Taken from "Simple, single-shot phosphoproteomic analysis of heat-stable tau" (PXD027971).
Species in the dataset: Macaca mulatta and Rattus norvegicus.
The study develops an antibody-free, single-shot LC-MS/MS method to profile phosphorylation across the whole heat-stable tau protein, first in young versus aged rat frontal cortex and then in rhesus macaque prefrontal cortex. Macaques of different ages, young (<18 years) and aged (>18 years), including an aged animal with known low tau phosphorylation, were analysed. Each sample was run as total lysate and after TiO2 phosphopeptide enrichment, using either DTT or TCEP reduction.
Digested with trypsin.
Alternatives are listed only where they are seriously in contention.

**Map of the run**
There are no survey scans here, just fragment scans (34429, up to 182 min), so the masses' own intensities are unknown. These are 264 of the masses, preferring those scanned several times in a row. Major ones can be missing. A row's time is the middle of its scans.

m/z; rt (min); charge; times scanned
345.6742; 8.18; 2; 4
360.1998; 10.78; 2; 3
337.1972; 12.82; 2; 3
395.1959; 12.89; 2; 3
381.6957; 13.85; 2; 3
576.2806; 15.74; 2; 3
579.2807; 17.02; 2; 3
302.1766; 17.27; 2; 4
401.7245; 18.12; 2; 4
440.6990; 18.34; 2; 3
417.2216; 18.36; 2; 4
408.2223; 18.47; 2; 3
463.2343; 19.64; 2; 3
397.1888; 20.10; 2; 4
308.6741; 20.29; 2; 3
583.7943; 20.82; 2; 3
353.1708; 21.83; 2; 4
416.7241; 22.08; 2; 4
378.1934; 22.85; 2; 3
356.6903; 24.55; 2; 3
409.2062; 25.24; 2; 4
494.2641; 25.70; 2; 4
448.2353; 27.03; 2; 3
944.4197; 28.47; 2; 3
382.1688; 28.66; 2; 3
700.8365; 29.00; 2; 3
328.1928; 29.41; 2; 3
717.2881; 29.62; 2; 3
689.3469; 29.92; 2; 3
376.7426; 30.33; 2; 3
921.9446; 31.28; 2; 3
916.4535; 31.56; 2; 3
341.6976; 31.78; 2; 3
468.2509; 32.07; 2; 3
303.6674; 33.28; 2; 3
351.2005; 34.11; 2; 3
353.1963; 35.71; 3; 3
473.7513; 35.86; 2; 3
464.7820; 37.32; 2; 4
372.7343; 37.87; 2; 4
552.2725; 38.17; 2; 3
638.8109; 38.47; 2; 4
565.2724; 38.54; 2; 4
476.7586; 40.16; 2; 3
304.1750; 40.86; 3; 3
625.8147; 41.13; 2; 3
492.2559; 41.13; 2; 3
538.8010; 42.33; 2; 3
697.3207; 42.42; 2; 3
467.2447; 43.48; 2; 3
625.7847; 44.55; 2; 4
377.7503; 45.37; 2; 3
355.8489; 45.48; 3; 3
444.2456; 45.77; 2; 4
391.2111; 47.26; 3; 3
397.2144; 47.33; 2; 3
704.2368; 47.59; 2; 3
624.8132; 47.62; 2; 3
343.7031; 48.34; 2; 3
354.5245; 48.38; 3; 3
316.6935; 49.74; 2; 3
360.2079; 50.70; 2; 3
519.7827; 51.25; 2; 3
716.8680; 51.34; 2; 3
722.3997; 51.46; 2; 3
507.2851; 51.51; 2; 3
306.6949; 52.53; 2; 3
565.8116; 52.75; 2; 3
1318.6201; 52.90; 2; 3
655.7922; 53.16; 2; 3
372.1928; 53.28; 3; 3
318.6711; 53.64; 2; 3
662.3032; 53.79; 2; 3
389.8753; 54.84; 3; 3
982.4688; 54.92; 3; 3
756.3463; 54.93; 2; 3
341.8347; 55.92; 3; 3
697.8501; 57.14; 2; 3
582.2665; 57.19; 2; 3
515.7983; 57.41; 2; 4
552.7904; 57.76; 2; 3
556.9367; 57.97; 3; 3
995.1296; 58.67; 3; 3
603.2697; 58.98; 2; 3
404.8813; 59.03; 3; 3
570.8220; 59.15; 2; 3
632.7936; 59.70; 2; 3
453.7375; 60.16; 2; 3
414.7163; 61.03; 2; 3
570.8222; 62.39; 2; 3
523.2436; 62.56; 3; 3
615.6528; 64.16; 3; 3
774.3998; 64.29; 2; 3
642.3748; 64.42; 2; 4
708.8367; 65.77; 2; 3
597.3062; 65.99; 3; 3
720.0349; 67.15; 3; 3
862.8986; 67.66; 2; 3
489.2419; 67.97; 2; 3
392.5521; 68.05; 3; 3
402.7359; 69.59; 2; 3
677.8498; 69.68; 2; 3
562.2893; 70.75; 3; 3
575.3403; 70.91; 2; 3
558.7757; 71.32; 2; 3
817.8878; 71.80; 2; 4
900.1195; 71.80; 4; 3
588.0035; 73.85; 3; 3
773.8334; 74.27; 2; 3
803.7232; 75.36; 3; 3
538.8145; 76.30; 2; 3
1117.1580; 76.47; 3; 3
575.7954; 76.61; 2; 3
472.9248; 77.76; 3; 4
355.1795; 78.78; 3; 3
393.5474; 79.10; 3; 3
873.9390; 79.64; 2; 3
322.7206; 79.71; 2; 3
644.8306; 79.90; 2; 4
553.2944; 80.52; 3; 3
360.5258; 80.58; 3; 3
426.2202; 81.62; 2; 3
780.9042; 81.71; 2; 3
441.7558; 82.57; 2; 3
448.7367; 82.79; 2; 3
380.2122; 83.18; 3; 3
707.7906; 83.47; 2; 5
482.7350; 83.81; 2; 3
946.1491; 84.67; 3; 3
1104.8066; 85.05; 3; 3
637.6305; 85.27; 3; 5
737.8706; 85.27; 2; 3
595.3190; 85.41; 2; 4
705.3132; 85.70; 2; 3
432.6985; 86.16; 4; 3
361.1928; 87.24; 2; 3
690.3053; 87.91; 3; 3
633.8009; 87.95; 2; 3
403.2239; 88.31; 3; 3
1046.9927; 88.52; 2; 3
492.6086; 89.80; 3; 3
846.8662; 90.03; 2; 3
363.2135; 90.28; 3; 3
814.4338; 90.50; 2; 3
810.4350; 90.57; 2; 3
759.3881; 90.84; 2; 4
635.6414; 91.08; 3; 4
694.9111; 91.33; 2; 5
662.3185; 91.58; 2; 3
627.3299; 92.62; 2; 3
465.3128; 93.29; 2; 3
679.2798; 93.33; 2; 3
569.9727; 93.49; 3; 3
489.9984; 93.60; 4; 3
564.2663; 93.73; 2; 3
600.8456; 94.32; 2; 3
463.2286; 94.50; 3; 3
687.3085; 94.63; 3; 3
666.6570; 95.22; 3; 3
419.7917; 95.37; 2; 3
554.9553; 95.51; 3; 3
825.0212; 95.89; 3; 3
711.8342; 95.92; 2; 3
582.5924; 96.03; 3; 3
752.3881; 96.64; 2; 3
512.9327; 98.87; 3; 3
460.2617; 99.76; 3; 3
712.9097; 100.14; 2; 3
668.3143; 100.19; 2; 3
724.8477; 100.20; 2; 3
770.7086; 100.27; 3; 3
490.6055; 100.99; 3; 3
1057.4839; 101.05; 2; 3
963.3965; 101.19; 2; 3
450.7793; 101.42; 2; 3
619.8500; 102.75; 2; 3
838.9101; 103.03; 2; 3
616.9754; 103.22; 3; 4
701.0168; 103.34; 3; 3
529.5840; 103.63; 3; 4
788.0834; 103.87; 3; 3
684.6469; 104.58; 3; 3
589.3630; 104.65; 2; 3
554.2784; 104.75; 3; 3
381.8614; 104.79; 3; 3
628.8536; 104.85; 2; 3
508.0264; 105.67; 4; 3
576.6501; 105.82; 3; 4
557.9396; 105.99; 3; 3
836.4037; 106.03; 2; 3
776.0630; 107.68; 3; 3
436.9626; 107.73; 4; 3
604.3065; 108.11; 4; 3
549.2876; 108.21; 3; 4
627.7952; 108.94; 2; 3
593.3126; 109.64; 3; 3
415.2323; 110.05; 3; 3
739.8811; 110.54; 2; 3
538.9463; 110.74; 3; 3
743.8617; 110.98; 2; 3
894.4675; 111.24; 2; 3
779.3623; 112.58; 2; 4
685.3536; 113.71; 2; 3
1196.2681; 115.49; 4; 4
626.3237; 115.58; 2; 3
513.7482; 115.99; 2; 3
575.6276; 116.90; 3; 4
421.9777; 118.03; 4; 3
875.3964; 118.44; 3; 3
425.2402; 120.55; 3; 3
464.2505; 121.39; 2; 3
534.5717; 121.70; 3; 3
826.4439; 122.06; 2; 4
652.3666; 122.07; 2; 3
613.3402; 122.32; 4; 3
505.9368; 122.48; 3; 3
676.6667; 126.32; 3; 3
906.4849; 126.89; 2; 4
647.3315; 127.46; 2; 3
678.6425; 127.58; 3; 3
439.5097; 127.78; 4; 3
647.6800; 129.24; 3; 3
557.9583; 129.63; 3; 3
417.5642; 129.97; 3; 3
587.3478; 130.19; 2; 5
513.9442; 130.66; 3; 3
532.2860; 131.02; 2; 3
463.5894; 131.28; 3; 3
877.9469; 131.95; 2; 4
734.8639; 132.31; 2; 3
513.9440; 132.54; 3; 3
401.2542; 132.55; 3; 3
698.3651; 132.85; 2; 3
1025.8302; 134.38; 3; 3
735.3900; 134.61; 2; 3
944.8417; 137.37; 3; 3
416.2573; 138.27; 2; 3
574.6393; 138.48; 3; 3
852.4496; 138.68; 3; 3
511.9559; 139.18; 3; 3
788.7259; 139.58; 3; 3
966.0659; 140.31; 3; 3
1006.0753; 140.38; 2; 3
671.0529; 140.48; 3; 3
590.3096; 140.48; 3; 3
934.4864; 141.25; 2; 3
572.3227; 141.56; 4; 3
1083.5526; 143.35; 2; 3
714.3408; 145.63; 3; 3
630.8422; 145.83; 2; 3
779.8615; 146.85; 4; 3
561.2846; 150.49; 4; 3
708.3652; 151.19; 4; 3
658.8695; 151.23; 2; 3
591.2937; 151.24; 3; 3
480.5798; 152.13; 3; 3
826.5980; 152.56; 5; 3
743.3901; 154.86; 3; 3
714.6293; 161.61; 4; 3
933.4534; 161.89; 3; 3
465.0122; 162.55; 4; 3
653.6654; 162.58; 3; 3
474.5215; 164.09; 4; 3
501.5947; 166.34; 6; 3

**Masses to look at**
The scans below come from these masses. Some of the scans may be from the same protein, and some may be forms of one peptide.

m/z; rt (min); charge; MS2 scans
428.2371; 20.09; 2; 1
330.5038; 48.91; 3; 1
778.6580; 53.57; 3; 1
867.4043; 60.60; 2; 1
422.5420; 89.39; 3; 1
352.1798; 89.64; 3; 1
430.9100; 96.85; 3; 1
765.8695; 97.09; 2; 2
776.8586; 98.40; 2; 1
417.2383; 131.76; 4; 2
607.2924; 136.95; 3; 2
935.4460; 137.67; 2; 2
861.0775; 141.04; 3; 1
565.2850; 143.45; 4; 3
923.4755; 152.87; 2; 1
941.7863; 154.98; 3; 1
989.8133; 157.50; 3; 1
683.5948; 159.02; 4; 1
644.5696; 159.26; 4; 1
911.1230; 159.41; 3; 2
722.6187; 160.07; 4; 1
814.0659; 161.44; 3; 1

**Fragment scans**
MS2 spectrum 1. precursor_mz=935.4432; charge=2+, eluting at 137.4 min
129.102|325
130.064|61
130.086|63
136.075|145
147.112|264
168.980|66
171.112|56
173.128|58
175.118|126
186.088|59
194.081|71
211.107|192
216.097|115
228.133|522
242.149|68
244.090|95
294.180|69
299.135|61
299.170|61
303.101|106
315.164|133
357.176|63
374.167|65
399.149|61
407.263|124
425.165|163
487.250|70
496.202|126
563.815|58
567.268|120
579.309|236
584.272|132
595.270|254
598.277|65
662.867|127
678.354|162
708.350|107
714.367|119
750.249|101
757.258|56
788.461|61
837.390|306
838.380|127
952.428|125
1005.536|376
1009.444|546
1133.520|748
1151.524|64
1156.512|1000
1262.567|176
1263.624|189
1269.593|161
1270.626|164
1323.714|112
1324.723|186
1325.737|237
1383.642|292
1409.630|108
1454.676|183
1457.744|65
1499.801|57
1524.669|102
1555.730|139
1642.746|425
Explained peaks: 129.102 y1-H2O, 130.086 y1-NH3, 147.112 y1, 186.088 AN internal, 211.107 b2-NH3, 216.097 QS internal, 228.133 b2, 294.180 y2, 299.170 ANI internal, 315.164 b3, 374.167 STAN internal, 407.263 y3, 487.250 b5, 579.309 y5, 584.272 b6-NH3, 708.350 y6, 714.367 b7, 837.390 y7, 952.428 y8, 1009.444 y9, 1156.512 y10, 1269.593 y11, 1383.642 y12, 1454.676 y13, 1555.730 y14, 1642.746 y15
Shortlist: {"VQSTANIFGDEEGDLFK": "high"}
From: WASH complex subunit FAM21A (FAM21A, H9Z8S6)
Looks chimeric with: ALYDFEPENDGELGFR [z=2] - 175.118 y1, 678.354 y6, 1133.520 y10, 1262.567 y11, 1409.630 y12

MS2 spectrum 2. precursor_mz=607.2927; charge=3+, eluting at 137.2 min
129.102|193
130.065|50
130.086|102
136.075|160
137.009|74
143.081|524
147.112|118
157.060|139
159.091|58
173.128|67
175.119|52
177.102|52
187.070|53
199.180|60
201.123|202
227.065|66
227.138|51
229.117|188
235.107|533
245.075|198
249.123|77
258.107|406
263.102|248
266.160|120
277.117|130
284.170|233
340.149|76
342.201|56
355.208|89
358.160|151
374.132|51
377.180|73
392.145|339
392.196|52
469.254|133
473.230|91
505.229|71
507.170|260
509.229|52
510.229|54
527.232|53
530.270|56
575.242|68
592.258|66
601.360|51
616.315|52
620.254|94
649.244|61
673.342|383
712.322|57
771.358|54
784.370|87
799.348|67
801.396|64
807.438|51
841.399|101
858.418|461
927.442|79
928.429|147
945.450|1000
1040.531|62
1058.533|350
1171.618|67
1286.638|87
Explained peaks: 129.102 y1-H2O, 130.086 y1-NH3, 143.081 b2, 147.112 y1, 173.128 LS-CO internal, 187.070 AD internal, 201.123 LS internal, 227.065 ED-H2O internal, 229.117 DL internal, 235.107 DF-CO internal, 245.075 ED internal, 249.123 FE-CO internal, 258.107 b3, 263.102 DF internal, 266.160 y2-H2O, 277.117 FE internal, 284.170 y2, 340.149 EDL-H2O internal, 342.201 DLL internal, 355.208 y3, 358.160 EDL internal, 374.132 DFE-H2O internal, 392.145 DFE internal, 469.254 y4, 473.230 y9++, 505.229 FEDL internal, 507.170 DFED internal, 616.315 y5, 649.244 b6, 673.342 y6, 784.370 y7-NH3, 801.396 y7, 841.399 y8-NH3, 858.418 y8, 927.442 y9-H2O, 928.429 y9-NH3, 945.450 y9, 1040.531 y10-H2O, 1058.533 y10, 1171.618 y11, 1286.638 y12
Shortlist: {"AADFEDLLSGQGFNAHK": "high"}
From: Auxilin (DNAJC6, A0A5F7ZAU4)

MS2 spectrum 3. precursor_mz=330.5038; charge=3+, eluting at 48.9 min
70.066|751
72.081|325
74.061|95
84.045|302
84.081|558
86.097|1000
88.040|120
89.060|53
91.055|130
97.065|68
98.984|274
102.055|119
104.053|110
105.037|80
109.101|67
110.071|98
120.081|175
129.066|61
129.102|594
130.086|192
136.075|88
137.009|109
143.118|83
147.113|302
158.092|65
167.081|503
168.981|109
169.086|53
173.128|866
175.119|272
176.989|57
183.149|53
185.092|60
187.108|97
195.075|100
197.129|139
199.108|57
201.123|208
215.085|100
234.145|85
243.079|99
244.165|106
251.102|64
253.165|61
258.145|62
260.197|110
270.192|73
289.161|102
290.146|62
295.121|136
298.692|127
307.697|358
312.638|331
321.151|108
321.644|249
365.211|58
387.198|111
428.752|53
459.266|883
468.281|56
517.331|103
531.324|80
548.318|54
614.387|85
Explained peaks: 70.066 imm. P, 74.061 y1++, 84.045 imm. E-H2O, 84.081 imm. K-NH3, 86.097 imm. L/I, 88.040 imm. D, 102.055 a1, 104.053 imm. M, 129.102 y1-H2O, 130.086 y1-NH3, 147.113 y1, 243.079 b2-H2O, 260.197 y2, 298.692 y5-H2O++, 307.697 y5++, 365.211 y6++, 468.281 PEKL internal, 517.331 y4, 614.387 y5
Shortlist: {"EMDPEKLK": "high"}
From: Auxilin (DNAJC6, A0A5F7ZAU4)

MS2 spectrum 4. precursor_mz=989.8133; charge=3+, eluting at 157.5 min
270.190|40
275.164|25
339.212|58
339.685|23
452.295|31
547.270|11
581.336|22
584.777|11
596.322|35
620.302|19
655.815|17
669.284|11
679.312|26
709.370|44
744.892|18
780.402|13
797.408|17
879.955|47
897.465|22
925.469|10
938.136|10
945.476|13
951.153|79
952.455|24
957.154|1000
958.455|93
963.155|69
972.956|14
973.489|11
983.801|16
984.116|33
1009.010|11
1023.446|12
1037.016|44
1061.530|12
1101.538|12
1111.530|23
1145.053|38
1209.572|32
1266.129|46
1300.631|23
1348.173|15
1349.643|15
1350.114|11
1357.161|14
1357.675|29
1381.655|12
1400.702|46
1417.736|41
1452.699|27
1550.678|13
Explained peaks: 270.190 b2, 275.164 y4++, 339.212 b3-H3PO4, 339.685 y5++, 452.295 b4-H3PO4, 581.336 b5-H3PO4, 584.777 b12-H3PO4++, 596.322 y10++, 620.302 b13-H3PO4++, 655.815 b14-H3PO4++, 669.284 b13++, 679.312 b5, 709.370 y12++, 744.892 y13++, 780.402 y14++, 797.408 b7-H3PO4, 879.955 y17++, 925.469 b9-H3PO4, 957.154 precursor-H3PO4+++, 983.801 precursor-H2O+++, 1023.446 b9, 1037.016 y21++, 1061.530 y9-NH3, 1101.538 y22++, 1111.530 b11-H3PO4, 1145.053 y23++, 1209.572 y24++, 1266.129 y25++, 1300.631 y26-H3PO4++, 1348.173 b27-H3PO4++, 1357.161 y27-H3PO4++, 1381.655 b15-H3PO4, 1400.702 y12-NH3, 1417.736 y12, 1452.699 b16-H3PO4, 1550.678 b16
Shortlist: {"RLS[Phospho]LESEGAGEGAAAAPELSALEEAFRR": "high"}
From: Tubulin polymerization-promoting protein (TPPP, F6YD17)

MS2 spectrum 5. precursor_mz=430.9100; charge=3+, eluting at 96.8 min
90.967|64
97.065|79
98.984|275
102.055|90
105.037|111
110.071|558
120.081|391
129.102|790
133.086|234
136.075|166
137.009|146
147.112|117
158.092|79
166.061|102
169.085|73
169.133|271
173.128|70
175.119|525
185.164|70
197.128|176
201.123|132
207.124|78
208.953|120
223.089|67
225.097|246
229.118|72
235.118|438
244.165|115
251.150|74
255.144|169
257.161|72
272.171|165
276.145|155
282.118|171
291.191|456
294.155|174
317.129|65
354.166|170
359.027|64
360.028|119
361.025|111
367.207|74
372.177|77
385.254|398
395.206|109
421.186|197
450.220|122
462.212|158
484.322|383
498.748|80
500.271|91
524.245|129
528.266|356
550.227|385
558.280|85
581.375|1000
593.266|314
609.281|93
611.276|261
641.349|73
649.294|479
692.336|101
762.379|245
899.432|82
Explained peaks: 102.055 imm. E, 110.071 imm. H, 158.092 y1-NH3, 175.119 y1, 225.097 b2, 255.144 y2-NH3, 272.171 y2, 282.118 b3, 291.191 y5++, 367.207 a4, 385.254 y3, 395.206 b4, 484.322 y4, 524.245 b5, 581.375 y5, 593.266 b6-H2O, 611.276 b6, 692.336 b7-H2O
Shortlist: {"SHGLESVPVLPR": "high"}
From: WASH complex subunit FAM21A (FAM21A, H9Z8S6)
Looks chimeric with: GVHPHIVEMDR [z=3] - 294.155 b3, 421.186 y3, 528.266 b5, 550.227 y4, 641.349 b6, 649.294 y5, 762.379 y6, 899.432 y7

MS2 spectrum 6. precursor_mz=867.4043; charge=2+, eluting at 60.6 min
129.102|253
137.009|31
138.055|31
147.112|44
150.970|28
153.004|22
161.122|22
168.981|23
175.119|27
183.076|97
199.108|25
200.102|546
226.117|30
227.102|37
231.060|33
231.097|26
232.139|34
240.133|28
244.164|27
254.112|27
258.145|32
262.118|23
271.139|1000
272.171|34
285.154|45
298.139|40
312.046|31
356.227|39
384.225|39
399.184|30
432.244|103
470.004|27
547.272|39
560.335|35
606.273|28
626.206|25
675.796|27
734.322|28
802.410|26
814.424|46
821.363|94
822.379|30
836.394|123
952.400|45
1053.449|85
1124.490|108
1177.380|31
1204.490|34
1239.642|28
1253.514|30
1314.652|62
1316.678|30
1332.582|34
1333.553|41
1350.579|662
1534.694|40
Explained peaks: 129.102 y1-H2O, 147.112 y1, 183.076 b2-NH3, 199.108 PE-CO internal, 200.102 b2, 227.102 PE internal, 254.112 b3-NH3, 271.139 b3, 298.139 PEA internal, 356.227 a4, 384.225 b4, 399.184 PEAT internal, 606.273 y5, 675.796 y12++, 734.322 y6, 821.363 y7, 952.400 y8, 1053.449 y9, 1124.490 y10, 1253.514 y11, 1332.582 y12-H2O, 1333.553 y12-NH3, 1350.579 y12, 1534.694 y14
Shortlist: {"AQALPEATMSQTDENK": "high"}
From: WASH complex subunit FAM21A (FAM21A, H9Z8S6)

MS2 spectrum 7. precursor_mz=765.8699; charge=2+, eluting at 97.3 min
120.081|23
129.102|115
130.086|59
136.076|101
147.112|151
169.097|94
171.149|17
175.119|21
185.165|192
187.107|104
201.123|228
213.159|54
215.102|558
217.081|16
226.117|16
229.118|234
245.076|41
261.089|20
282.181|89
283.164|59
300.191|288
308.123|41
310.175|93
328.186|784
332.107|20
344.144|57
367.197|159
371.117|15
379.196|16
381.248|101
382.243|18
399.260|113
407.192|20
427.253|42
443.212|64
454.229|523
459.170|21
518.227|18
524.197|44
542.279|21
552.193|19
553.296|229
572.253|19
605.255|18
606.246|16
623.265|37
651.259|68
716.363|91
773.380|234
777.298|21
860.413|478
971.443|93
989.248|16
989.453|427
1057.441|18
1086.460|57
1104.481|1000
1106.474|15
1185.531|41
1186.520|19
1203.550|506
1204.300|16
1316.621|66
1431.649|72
Explained peaks: 129.102 y1-H2O, 130.086 y1-NH3, 136.076 imm. Y, 147.112 y1, 185.165 LV-CO internal, 187.107 a2, 201.123 DL-CO internal, 213.159 LV internal, 215.102 b2, 217.081 ES internal, 229.118 DL internal, 245.076 DE internal, 300.191 a3, 308.123 SGY internal, 310.175 y2, 328.186 b3, 332.107 DES internal, 344.144 VDE internal, 367.197 y3, 399.260 a4, 407.192 SGYV internal, 427.253 b4, 443.212 DLVD internal, 454.229 y4, 542.279 b5, 553.296 y5, 716.363 y6, 773.380 y7, 860.413 y8, 971.443 y9-H2O, 989.453 y9, 1104.481 y10, 1185.531 y11-H2O, 1186.520 y11-NH3, 1203.550 y11, 1316.621 y12, 1431.649 y13
Shortlist: {"VDLVDESGYVSGYK": "high"}
From: Tubulin polymerization-promoting protein (TPPP, F6YD17)

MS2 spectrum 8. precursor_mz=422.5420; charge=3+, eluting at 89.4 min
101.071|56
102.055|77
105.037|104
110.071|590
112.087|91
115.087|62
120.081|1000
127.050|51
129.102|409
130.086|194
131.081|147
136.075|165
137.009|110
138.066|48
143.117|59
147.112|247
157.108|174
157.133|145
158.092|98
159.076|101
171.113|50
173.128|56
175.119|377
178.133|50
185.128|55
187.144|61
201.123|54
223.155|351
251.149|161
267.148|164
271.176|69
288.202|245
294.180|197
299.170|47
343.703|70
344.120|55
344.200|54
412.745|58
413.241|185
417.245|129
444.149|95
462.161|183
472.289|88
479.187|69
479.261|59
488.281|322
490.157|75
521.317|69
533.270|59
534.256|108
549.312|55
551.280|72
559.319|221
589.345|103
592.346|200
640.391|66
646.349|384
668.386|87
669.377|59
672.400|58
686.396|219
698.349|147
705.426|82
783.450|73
Explained peaks: 102.055 imm. E, 112.087 imm. R-NH3, 136.075 imm. Y, 157.108 y1-H2O, 158.092 y1-NH3, 175.119 y1, 271.176 y2-NH3, 288.202 y2, 344.120 b4, 417.245 y3, 488.281 y4, 490.157 b5-NH3, 559.319 y5, 646.349 y6
Shortlist: {"DGNGYISAAELR": "high"}
From: Calmodulin-1 (Calm1, P0DP29, Rattus norvegicus)
Looks chimeric with: HILANFK [z=2] - 147.112 y1, 251.149 b2, 294.180 y2, 479.261 y4, 549.312 b5, 592.346 y5, 705.426 y6

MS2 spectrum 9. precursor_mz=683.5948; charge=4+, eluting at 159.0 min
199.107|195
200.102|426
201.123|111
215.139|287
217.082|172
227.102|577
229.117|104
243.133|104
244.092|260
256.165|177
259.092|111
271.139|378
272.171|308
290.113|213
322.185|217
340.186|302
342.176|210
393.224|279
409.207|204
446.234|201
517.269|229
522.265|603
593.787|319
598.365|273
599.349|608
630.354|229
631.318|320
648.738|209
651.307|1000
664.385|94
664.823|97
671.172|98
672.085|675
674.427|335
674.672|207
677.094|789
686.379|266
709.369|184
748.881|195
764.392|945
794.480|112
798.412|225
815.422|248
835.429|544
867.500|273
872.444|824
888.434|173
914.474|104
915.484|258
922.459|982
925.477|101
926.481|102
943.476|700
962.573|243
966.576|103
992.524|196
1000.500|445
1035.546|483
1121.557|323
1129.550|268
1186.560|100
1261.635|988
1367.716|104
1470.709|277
Explained peaks: 199.107 PE-CO internal, 200.102 GAA internal, 201.123 LS internal, 215.139 LE-CO internal, 217.082 ES internal, 227.102 PE internal, 243.133 LE internal, 244.092 GEG internal, 259.092 EE internal, 271.139 GAAA internal, 322.185 y2, 340.186 PEL internal, 393.224 y3, 409.207 y7-H2O++, 522.265 y4, 593.787 b12++, 599.349 b5, 631.318 y11++, 651.307 y5, 664.823 b14++, 686.379 b6, 764.392 y6, 815.422 b7, 835.429 y7, 872.444 b8, 915.484 a9, 922.459 y8, 925.477 b9-H2O, 926.481 b9-H2O M+1, 943.476 b9, 1000.500 b10, 1035.546 y9, 1129.550 b11, 1186.560 b12, 1261.635 y11, 1470.709 b16
Shortlist: {"RLSLESEGAGEGAAAAPELSALEEAFR": "high"}
From: Tubulin polymerization-promoting protein (TPPP, F6YD17)

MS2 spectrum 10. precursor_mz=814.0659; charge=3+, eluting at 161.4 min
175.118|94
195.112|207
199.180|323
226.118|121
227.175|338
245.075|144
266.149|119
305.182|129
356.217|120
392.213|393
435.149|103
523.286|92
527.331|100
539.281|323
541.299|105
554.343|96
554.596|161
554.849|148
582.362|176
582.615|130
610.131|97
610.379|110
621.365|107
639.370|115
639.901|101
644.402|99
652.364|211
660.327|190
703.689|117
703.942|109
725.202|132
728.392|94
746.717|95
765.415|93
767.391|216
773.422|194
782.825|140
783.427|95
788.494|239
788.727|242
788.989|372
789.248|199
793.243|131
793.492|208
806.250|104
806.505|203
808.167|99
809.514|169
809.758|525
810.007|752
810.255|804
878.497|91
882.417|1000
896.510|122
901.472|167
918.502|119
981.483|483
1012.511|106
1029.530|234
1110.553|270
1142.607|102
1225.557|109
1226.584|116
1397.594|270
Explained peaks: 199.180 a2, 227.175 b2, 305.182 y3, 356.217 b3, 392.213 y4, 435.149 FGDD internal, 539.281 y5, 541.299 PSVGSL internal, 621.365 b6-H2O, 639.370 b6, 652.364 y6, 765.415 b8-H2O, 767.391 y7, 783.427 b8, 878.497 b9-H2O, 882.417 y8, 896.510 b9, 981.483 y9, 1225.557 y11, 1397.594 y13
Shortlist: {"LLEPSVGSLFGDDEVDDLFSSAK": "high"}
From: WASH complex subunit FAM21A (FAM21A, H9Z8S6)
Looks chimeric with: HNHDLSSYQDTIQQLENELR [z=3] - 175.118 y1, 660.327 y5, 901.472 y7, 1029.530 y8, 1142.607 y9

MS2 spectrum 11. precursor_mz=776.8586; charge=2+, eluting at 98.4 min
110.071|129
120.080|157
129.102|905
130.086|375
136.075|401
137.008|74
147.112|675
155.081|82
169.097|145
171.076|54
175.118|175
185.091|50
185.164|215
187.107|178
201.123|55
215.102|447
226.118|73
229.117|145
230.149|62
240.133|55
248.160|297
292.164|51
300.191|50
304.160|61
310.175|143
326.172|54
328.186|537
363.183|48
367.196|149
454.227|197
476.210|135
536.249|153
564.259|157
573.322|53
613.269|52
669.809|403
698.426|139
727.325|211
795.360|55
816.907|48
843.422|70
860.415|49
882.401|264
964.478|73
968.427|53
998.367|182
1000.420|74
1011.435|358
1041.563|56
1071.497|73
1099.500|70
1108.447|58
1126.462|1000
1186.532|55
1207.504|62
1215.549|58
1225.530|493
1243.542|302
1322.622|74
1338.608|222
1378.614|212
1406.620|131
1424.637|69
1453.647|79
Against scan 7, this peptide measures about 21.98 Da heavier. The peaks in common include that scan's b2, b3, y1, y2, y3, y4 and y8. Shifted by that mass: that scan's y9 to 1011.435, y10 to 1126.462, y11 to 1225.530, y12 to 1338.608, y13 to 1453.647.
Explained peaks: 129.102 y1-H2O, 130.086 y1-NH3, 136.075 imm. Y, 147.112 y1, 187.107 a2, 201.123 DL-CO internal, 215.102 b2, 229.117 DL internal, 292.164 y2-H2O, 300.191 a3, 310.175 y2, 328.186 b3, 367.196 y3, 454.227 y4, 613.269 y11++, 669.809 y12++, 727.325 y13++, 860.415 y8, 1000.420 b9, 1011.435 y9, 1071.497 a10, 1099.500 b10, 1108.447 y10-H2O, 1126.462 y10, 1186.532 b11, 1215.549 a12, 1225.530 y11, 1243.542 b12, 1338.608 y12, 1378.614 a13, 1406.620 b13, 1453.647 y13
Shortlist: {"VDLVDESGYVSGYK + a sodium ion in place of a proton (+21.982 Da) (site open)": "fairly high"}
From: Tubulin polymerization-promoting protein (TPPP, F6YD17)

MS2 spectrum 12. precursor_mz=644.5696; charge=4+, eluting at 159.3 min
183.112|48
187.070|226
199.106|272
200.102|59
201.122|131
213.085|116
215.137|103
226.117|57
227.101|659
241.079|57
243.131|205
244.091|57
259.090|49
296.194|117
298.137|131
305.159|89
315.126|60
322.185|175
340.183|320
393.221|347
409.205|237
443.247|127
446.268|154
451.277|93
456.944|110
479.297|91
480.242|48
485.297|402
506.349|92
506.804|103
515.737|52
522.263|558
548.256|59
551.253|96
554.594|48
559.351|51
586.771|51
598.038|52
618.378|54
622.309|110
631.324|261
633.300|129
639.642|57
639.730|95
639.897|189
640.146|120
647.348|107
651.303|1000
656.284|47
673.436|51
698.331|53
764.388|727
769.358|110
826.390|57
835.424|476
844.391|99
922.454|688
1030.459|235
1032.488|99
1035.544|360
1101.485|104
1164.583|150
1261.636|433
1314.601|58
Against scan 9, this peptide measures about 156.10 Da lighter. Shared peaks include that scan's y4, y5, y6, y7, y8, y9, y11 and y11++. Moved by the same mass: scan 9's b5 to 443.247 (b4 here), b10 to 844.391 (b9 here), b12 to 1030.459 (b11 here), b16 to 1314.601 (b15 here).
Explained peaks: 183.112 b2-H2O, 187.070 EG internal, 199.106 PE-CO internal, 200.102 GAA internal, 201.122 b2, 215.137 LE-CO internal, 227.101 PE internal, 241.079 EE-H2O internal, 243.131 LE internal, 244.091 GEG internal, 259.090 EE internal, 296.194 b3-H2O, 298.137 APE internal, 305.159 y2-NH3, 315.126 EGAG internal, 322.185 y2, 340.183 PEL internal, 393.221 y3, 443.247 b4, 522.263 y4, 622.309 y11-H2O++, 631.324 y11++, 633.300 y5-H2O, 651.303 y5, 698.331 b7-H2O, 764.388 y6, 826.390 b9-H2O, 835.424 y7, 844.391 b9, 922.454 y8, 1030.459 b11, 1035.544 y9, 1164.583 y10, 1261.636 y11, 1314.601 b15
Shortlist: {"LSLESEGAGEGAAAAPELSALEEAFR": "high"}
From: Tubulin polymerization-promoting protein (TPPP, F6YD17)

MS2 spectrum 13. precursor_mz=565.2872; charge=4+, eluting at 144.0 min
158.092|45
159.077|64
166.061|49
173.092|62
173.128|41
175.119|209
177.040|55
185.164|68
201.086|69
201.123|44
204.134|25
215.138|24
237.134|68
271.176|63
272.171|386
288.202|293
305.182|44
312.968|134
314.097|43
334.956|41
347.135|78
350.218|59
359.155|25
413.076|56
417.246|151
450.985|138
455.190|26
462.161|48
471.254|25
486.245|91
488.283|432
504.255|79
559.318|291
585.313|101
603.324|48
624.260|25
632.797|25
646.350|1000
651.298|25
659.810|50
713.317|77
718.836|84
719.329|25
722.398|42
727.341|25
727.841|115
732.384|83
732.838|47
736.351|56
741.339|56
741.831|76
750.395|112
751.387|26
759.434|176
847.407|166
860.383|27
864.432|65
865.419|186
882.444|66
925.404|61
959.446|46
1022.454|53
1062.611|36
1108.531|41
Relative to scan 8, this peptide measures about 992.52 Da heavier. The peaks in common include scan 8's y1, y2, y3, y4, y5 and y6.
Explained peaks: 158.092 y1-NH3, 159.077 SA internal, 173.092 a2, 173.128 IS-CO internal, 175.119 y1, 201.086 b2, 201.123 IS internal, 271.176 y2-NH3, 288.202 y2, 359.155 DKD internal, 417.246 y3, 471.254 y4-NH3, 486.245 b4-H2O, 488.283 y4, 504.255 b4, 559.318 y5, 585.313 b5-H2O, 603.324 b5, 646.350 y6, 659.810 b12-H2O++, 722.398 a6, 732.384 b6-H2O, 741.339 b13-H2O++, 741.831 b13-NH3++, 750.395 b6, 759.434 y7, 847.407 b7-H2O, 865.419 b7, 1108.531 b9
Shortlist: {"EAFRVFDKDGNGYISAAELR": "high"}
From: Calmodulin-1 (Calm1, P0DP29, Rattus norvegicus)

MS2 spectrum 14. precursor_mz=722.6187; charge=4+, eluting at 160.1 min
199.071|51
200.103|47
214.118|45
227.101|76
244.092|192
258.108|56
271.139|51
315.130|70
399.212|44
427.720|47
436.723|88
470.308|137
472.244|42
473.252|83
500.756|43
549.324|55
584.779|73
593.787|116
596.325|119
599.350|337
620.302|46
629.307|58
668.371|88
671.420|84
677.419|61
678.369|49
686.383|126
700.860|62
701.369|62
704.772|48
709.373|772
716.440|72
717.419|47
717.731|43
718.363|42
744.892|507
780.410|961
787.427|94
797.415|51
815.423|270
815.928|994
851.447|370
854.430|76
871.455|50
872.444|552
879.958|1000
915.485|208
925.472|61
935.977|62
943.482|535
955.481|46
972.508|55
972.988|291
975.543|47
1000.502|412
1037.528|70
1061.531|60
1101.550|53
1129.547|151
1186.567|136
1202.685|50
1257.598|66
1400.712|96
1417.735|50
Against scan 4, the neutral mass is about 79.97 Da lighter. Shared peaks include scan 4's y10++, y12, y12++, y13++, y14++, y17++ and y22++. Shifted by that mass, divided by the ion's charge: that scan's b5 to 599.350, b9 to 943.482, b13++ to 629.307.
Explained peaks: 200.103 GAA internal, 214.118 AAA internal, 227.101 PE internal, 244.092 GEG internal, 258.108 EGA internal, 271.139 GAAA internal, 315.130 EGAG internal, 399.212 b7-H2O++, 427.720 b8-H2O++, 436.723 b8++, 470.308 b4, 472.244 b9++, 473.252 y12+++, 500.756 b10++, 549.324 y4, 584.779 b12-H2O++, 593.787 b12++, 596.325 y10++, 599.350 b5, 620.302 b13-H2O++, 629.307 b13++, 668.371 b6-H2O, 678.369 y5, 686.383 b6, 700.860 y12-NH3++, 709.373 y12++, 718.363 precursor-NH3++++, 744.892 y13++, 780.410 y14++, 787.427 a7, 797.415 b7-H2O, 815.423 b7, 815.928 y15++, 851.447 y16++, 854.430 b8-H2O, 872.444 b8, 879.958 y17++, 915.485 a9, 925.472 b9-H2O, 943.482 b9, 972.508 a10, 972.988 y19++, 1000.502 b10, 1061.531 y9-NH3, 1101.550 y22++, 1129.547 b11, 1186.567 b12, 1257.598 b13, 1400.712 y12-NH3, 1417.735 y12
Shortlist: {"RLSLESEGAGEGAAAAPELSALEEAFRR": "high"}
From: Tubulin polymerization-promoting protein (TPPP, F6YD17)

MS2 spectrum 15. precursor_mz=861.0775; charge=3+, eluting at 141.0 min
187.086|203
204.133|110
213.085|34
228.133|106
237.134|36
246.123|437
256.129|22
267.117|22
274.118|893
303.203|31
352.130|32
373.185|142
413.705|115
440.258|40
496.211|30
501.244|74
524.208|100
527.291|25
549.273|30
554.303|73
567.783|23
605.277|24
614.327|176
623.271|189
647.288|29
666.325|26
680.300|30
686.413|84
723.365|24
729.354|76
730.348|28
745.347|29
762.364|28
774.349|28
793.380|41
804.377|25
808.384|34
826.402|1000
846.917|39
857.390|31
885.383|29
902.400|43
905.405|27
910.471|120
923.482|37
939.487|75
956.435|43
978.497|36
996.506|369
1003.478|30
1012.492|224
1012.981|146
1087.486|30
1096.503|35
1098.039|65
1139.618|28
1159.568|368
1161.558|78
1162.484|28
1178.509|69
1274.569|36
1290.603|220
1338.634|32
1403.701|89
Explained peaks: 204.133 y2, 213.085 PD internal, 228.133 VQ internal, 237.134 HV internal, 246.123 a2, 274.118 b2, 303.203 y3, 352.130 MYG internal, 373.185 b3, 413.705 y8++, 440.258 y4, 501.244 b4, 524.208 PDSSH internal, 527.291 y5, 614.327 y6, 729.354 y7, 762.364 b6, 808.384 y8-H2O, 826.402 y8, 939.487 y9, 978.497 y10-H2O, 996.506 y10, 1096.503 y20-NH3++, 1159.568 y11, 1178.509 b10, 1274.569 b11-NH3, 1290.603 y12, 1403.701 y13
Shortlist: {"SWVQFNSNSQLMYGLPDSSHVGK": "high"}
From: Dystroglycan 1 (DAG1, I0FPJ6)

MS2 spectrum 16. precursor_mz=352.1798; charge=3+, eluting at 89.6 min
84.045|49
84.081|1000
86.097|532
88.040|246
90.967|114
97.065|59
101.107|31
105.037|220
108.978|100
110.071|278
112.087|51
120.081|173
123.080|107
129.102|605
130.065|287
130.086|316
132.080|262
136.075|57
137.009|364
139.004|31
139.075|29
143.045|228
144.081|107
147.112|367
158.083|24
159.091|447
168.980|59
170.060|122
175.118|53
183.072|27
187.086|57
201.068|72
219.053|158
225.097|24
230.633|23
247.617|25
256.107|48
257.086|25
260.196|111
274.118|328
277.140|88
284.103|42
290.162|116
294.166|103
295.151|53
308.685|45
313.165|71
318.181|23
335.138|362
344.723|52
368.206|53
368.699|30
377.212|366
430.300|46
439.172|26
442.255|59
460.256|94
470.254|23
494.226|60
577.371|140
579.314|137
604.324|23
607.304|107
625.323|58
Explained peaks: 84.081 imm. K-NH3, 86.097 imm. L/I, 88.040 a1, 101.107 imm. K, 110.071 imm. H, 112.087 imm. R-NH3, 129.102 y1-H2O, 130.086 y1-NH3, 147.112 y1, 159.091 imm. W, 230.633 y4++, 260.196 y2, 274.118 a2, 284.103 b2-H2O, 308.685 y5++, 368.699 y6-NH3++, 377.212 y6++, 439.172 b3, 460.256 y4, 470.254 y7++, 494.226 HRPC internal
Shortlist: {"DWHRPCLK": "high"}
From: Cysteine-rich protein 1 (Crip1, P63255, Rattus norvegicus)

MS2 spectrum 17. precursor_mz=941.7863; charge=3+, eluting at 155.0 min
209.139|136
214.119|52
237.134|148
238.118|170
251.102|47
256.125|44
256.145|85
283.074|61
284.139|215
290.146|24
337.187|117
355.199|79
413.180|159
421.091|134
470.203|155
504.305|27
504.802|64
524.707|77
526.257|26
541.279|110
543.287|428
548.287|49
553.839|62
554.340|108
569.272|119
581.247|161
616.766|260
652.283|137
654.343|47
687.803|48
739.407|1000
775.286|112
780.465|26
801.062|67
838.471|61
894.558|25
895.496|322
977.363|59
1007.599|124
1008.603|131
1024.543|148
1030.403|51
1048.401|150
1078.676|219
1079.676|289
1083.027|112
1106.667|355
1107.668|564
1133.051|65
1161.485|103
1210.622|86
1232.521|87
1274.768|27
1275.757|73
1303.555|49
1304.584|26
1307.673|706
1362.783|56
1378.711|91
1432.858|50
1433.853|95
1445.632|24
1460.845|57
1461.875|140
Explained peaks: 214.119 AAA internal, 290.146 y2, 413.180 PWE internal, 470.203 PWEG internal, 526.257 y5-NH3, 543.287 y5, 569.272 PWEGV internal, 654.343 y12++, 739.407 y7, 838.471 y8, 895.496 y9, 977.363 b10, 1024.543 y10, 1030.403 b11-H2O, 1048.401 b11, 1161.485 b12, 1210.622 y11, 1232.521 b13, 1303.555 b14, 1307.673 y12, 1378.711 y13, 1445.632 b16
Shortlist: {"AASGEDSTEEALAAAAAPWEGVPVPGVDR": "high"}
From: WASH complex subunit FAM21A (FAM21A, H9Z8S6)

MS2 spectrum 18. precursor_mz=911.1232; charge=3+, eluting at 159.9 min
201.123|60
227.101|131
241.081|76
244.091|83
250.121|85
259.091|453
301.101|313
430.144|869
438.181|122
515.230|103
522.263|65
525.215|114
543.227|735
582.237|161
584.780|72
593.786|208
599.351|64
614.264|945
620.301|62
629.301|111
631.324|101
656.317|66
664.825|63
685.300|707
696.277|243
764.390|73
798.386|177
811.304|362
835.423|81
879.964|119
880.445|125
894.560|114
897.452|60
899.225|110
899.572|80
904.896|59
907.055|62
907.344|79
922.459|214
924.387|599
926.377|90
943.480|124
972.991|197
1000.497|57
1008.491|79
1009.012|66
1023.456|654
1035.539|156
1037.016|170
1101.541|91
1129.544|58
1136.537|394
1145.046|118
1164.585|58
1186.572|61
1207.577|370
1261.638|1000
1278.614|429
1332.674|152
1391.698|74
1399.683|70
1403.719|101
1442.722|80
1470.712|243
Same neutral mass as scan 9, at another charge. Shared peaks include scan 9's b16, y4, y6, y7, y8, y9, y11 and y11++.
Explained peaks: 244.091 GEG internal, 522.263 y4, 584.780 b12-H2O++, 593.786 b12++, 599.351 b5, 620.301 b13-H2O++, 629.301 b13++, 631.324 y11++, 656.317 b14-NH3++, 664.825 b14++, 764.390 y6, 798.386 b7-NH3, 835.423 y7, 922.459 y8, 943.480 b9, 1000.497 b10, 1035.539 y9, 1129.544 b11, 1164.585 y10, 1186.572 b12, 1261.638 y11, 1332.674 y12, 1399.683 b15, 1403.719 y13, 1442.722 a16, 1470.712 b16
Shortlist: {"RLSLESEGAGEGAAAAPELSALEEAFR": "high"}
From: Tubulin polymerization-promoting protein (TPPP, F6YD17)

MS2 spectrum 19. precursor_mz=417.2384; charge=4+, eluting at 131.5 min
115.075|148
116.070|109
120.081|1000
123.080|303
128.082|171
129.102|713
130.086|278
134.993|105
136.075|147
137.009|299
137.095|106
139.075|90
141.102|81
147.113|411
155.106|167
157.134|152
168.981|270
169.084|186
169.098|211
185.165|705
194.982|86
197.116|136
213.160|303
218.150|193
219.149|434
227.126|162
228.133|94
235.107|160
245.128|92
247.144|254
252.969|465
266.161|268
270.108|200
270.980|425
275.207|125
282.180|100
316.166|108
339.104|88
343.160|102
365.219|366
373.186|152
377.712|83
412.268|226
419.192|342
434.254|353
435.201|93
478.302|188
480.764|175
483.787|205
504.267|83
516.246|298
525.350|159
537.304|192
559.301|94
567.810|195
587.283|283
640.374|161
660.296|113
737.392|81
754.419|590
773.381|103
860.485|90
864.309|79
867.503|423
Explained peaks: 120.081 imm. F, 129.102 y1-H2O, 130.086 y1-NH3, 147.113 y1, 219.149 a2, 247.144 b2, 270.108 GDP internal, 275.207 y2, 282.180 PAL internal, 343.160 LND internal, 377.712 y6++, 412.268 y3, 419.192 b4, 434.254 y7++, 483.787 y8++, 516.246 b5, 525.350 y4, 587.283 b6, 640.374 y5, 737.392 y6-NH3, 754.419 y6, 867.503 y7
Shortlist: {"FVGDPALVLNDIHKK": "high"}
From: Dystroglycan 1 (DAG1, I0FPJ6)
Looks chimeric with: DFKPGDLIFAK [z=3] - 218.150 y2, 365.219 y3, 478.302 y4, 660.296 b6, 773.381 b7, 860.485 y8

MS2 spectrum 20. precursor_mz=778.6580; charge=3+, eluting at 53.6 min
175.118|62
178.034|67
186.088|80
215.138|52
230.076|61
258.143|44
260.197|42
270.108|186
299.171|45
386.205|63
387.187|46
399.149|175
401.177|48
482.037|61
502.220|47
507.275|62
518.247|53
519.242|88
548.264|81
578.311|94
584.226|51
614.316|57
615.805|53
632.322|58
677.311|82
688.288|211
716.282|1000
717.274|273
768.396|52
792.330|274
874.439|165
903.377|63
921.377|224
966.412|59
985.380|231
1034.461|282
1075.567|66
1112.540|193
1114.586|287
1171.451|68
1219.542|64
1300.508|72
Explained peaks: none made
Shortlist: no peptide assigned

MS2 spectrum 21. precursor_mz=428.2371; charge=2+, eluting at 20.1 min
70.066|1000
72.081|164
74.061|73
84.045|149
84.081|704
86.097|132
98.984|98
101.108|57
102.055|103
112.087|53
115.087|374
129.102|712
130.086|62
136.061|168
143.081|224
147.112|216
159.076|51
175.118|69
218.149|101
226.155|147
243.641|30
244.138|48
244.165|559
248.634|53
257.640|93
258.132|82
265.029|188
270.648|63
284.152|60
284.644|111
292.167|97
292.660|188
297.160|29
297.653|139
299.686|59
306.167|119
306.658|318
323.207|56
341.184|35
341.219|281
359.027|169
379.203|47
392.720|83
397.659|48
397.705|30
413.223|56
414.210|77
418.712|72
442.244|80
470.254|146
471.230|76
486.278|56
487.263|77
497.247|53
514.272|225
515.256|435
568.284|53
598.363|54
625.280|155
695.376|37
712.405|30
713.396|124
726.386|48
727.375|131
Explained peaks: 70.066 imm. P, 74.061 imm. T, 84.081 imm. K-NH3, 101.108 imm. K, 112.087 imm. R-NH3, 115.087 a2, 129.102 y1-H2O, 130.086 y1-NH3, 143.081 b2, 147.112 y1, 226.155 y2-H2O, 244.165 y2, 258.132 b5++, 297.653 b6-H2O++, 299.686 y5++, 306.658 b6++, 323.207 y3-H2O, 341.219 y3, 392.720 y7++, 414.210 b4, 487.263 a5, 497.247 b5-H2O, 515.256 b5, 598.363 y5, 695.376 y6-H2O, 713.396 y6
Shortlist: {"AAN[Deamidated]RTPPK": "high"}
From: Tubulin polymerization-promoting protein (TPPP, F6YD17)

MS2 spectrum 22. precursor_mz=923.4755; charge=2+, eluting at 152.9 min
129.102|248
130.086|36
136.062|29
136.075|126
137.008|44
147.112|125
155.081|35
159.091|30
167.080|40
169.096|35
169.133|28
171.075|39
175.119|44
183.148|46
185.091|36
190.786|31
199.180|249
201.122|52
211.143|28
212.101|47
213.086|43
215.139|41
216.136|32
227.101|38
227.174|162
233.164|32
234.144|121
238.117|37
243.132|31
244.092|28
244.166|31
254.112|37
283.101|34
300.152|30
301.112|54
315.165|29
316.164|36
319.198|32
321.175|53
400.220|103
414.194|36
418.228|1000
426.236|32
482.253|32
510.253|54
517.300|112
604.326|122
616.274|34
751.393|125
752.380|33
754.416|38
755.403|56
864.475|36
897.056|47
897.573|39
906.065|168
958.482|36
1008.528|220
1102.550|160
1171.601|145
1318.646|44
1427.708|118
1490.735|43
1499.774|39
Explained peaks: 129.102 y1-H2O, 130.086 y1-NH3, 136.075 imm. Y, 147.112 y1, 167.080 PS-H2O internal, 185.091 PS internal, 199.180 a2, 201.122 SL internal, 215.139 LE-CO internal, 216.136 y2-H2O, 227.174 b2, 234.144 y2, 243.132 LE internal, 283.101 EGN-H2O internal, 300.152 LEG internal, 301.112 EGN internal, 321.175 y3, 400.220 y4-H2O, 414.194 LEGN internal, 418.228 y4, 510.253 b5-NH3, 517.300 y5, 604.326 y6, 751.393 y7, 864.475 y8, 1008.528 y10, 1171.601 y11, 1318.646 y12, 1427.708 b13
Shortlist: {"LLEGNFYGSLFSVPSSK via the M+1 peak": "high"}
From: Glutamate receptor (GRIN2A, A0A1D5QE40)

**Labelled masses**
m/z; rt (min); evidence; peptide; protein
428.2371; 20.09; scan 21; AAN[Deamidated]RTPPK; TPPP
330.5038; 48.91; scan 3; EMDPEKLK; DNAJC6
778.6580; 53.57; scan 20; unassigned; -
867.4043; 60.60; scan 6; AQALPEATMSQTDENK; FAM21A
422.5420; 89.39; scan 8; DGNGYISAAELR; Calm1
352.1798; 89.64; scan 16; DWHRPCLK; Crip1
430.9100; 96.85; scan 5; SHGLESVPVLPR; FAM21A
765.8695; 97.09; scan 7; VDLVDESGYVSGYK; TPPP
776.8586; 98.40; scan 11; VDLVDESGYVSGYK with a sodium ion in place of a proton (+21.982 Da) (unlocalised); TPPP
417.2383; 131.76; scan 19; FVGDPALVLNDIHKK; DAG1
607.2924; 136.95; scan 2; AADFEDLLSGQGFNAHK; DNAJC6
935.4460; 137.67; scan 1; VQSTANIFGDEEGDLFK; FAM21A
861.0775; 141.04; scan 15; SWVQFNSNSQLMYGLPDSSHVGK; DAG1
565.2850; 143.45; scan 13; EAFRVFDKDGNGYISAAELR; Calm1
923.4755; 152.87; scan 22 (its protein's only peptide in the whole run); LLEGNFYGSLFSVPSSK via the M+1 peak; GRIN2A (rests on one peptide)
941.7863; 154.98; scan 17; AASGEDSTEEALAAAAAPWEGVPVPGVDR; FAM21A
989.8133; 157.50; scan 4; RLS[Phospho]LESEGAGEGAAAAPELSALEEAFRR; TPPP
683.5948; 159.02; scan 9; RLSLESEGAGEGAAAAPELSALEEAFR; TPPP
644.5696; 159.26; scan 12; LSLESEGAGEGAAAAPELSALEEAFR; TPPP
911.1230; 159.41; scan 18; RLSLESEGAGEGAAAAPELSALEEAFR; TPPP
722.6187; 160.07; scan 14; RLSLESEGAGEGAAAAPELSALEEAFRR; TPPP
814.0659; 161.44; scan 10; LLEPSVGSLFGDDEVDDLFSSAK; FAM21A

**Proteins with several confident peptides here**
- Scans 1, 5, 6, 10 and 17: 5 peptides of WASH complex subunit FAM21A (FAM21A, H9Z8S6). These scans cover residues 474-490, 493-508, 868-890, 994-1005 and 1083-1111 of its 1335 residues.
- Scans 2 and 3: 2 peptides of Auxilin (DNAJC6, A0A5F7ZAU4). These scans cover residues 836-852 and 871-878 of its 970 residues.
- Scans 4, 7, 9, 11, 12, 14, 18 and 21: 5 peptides of Tubulin polymerization-promoting protein (TPPP, F6YD17). These scans cover residues 10-17, 30-57 and 193-206 of its 219 residues.
- Scans 8 and 13: 2 peptides of Calmodulin-1 (Calm1, P0DP29, Rattus norvegicus). These scans cover residues 88-107 of its 149 residues.
- Scans 15 and 19: 2 peptides of Dystroglycan 1 (DAG1, I0FPJ6). These scans cover residues 549-571 and 611-625 of its 894 residues.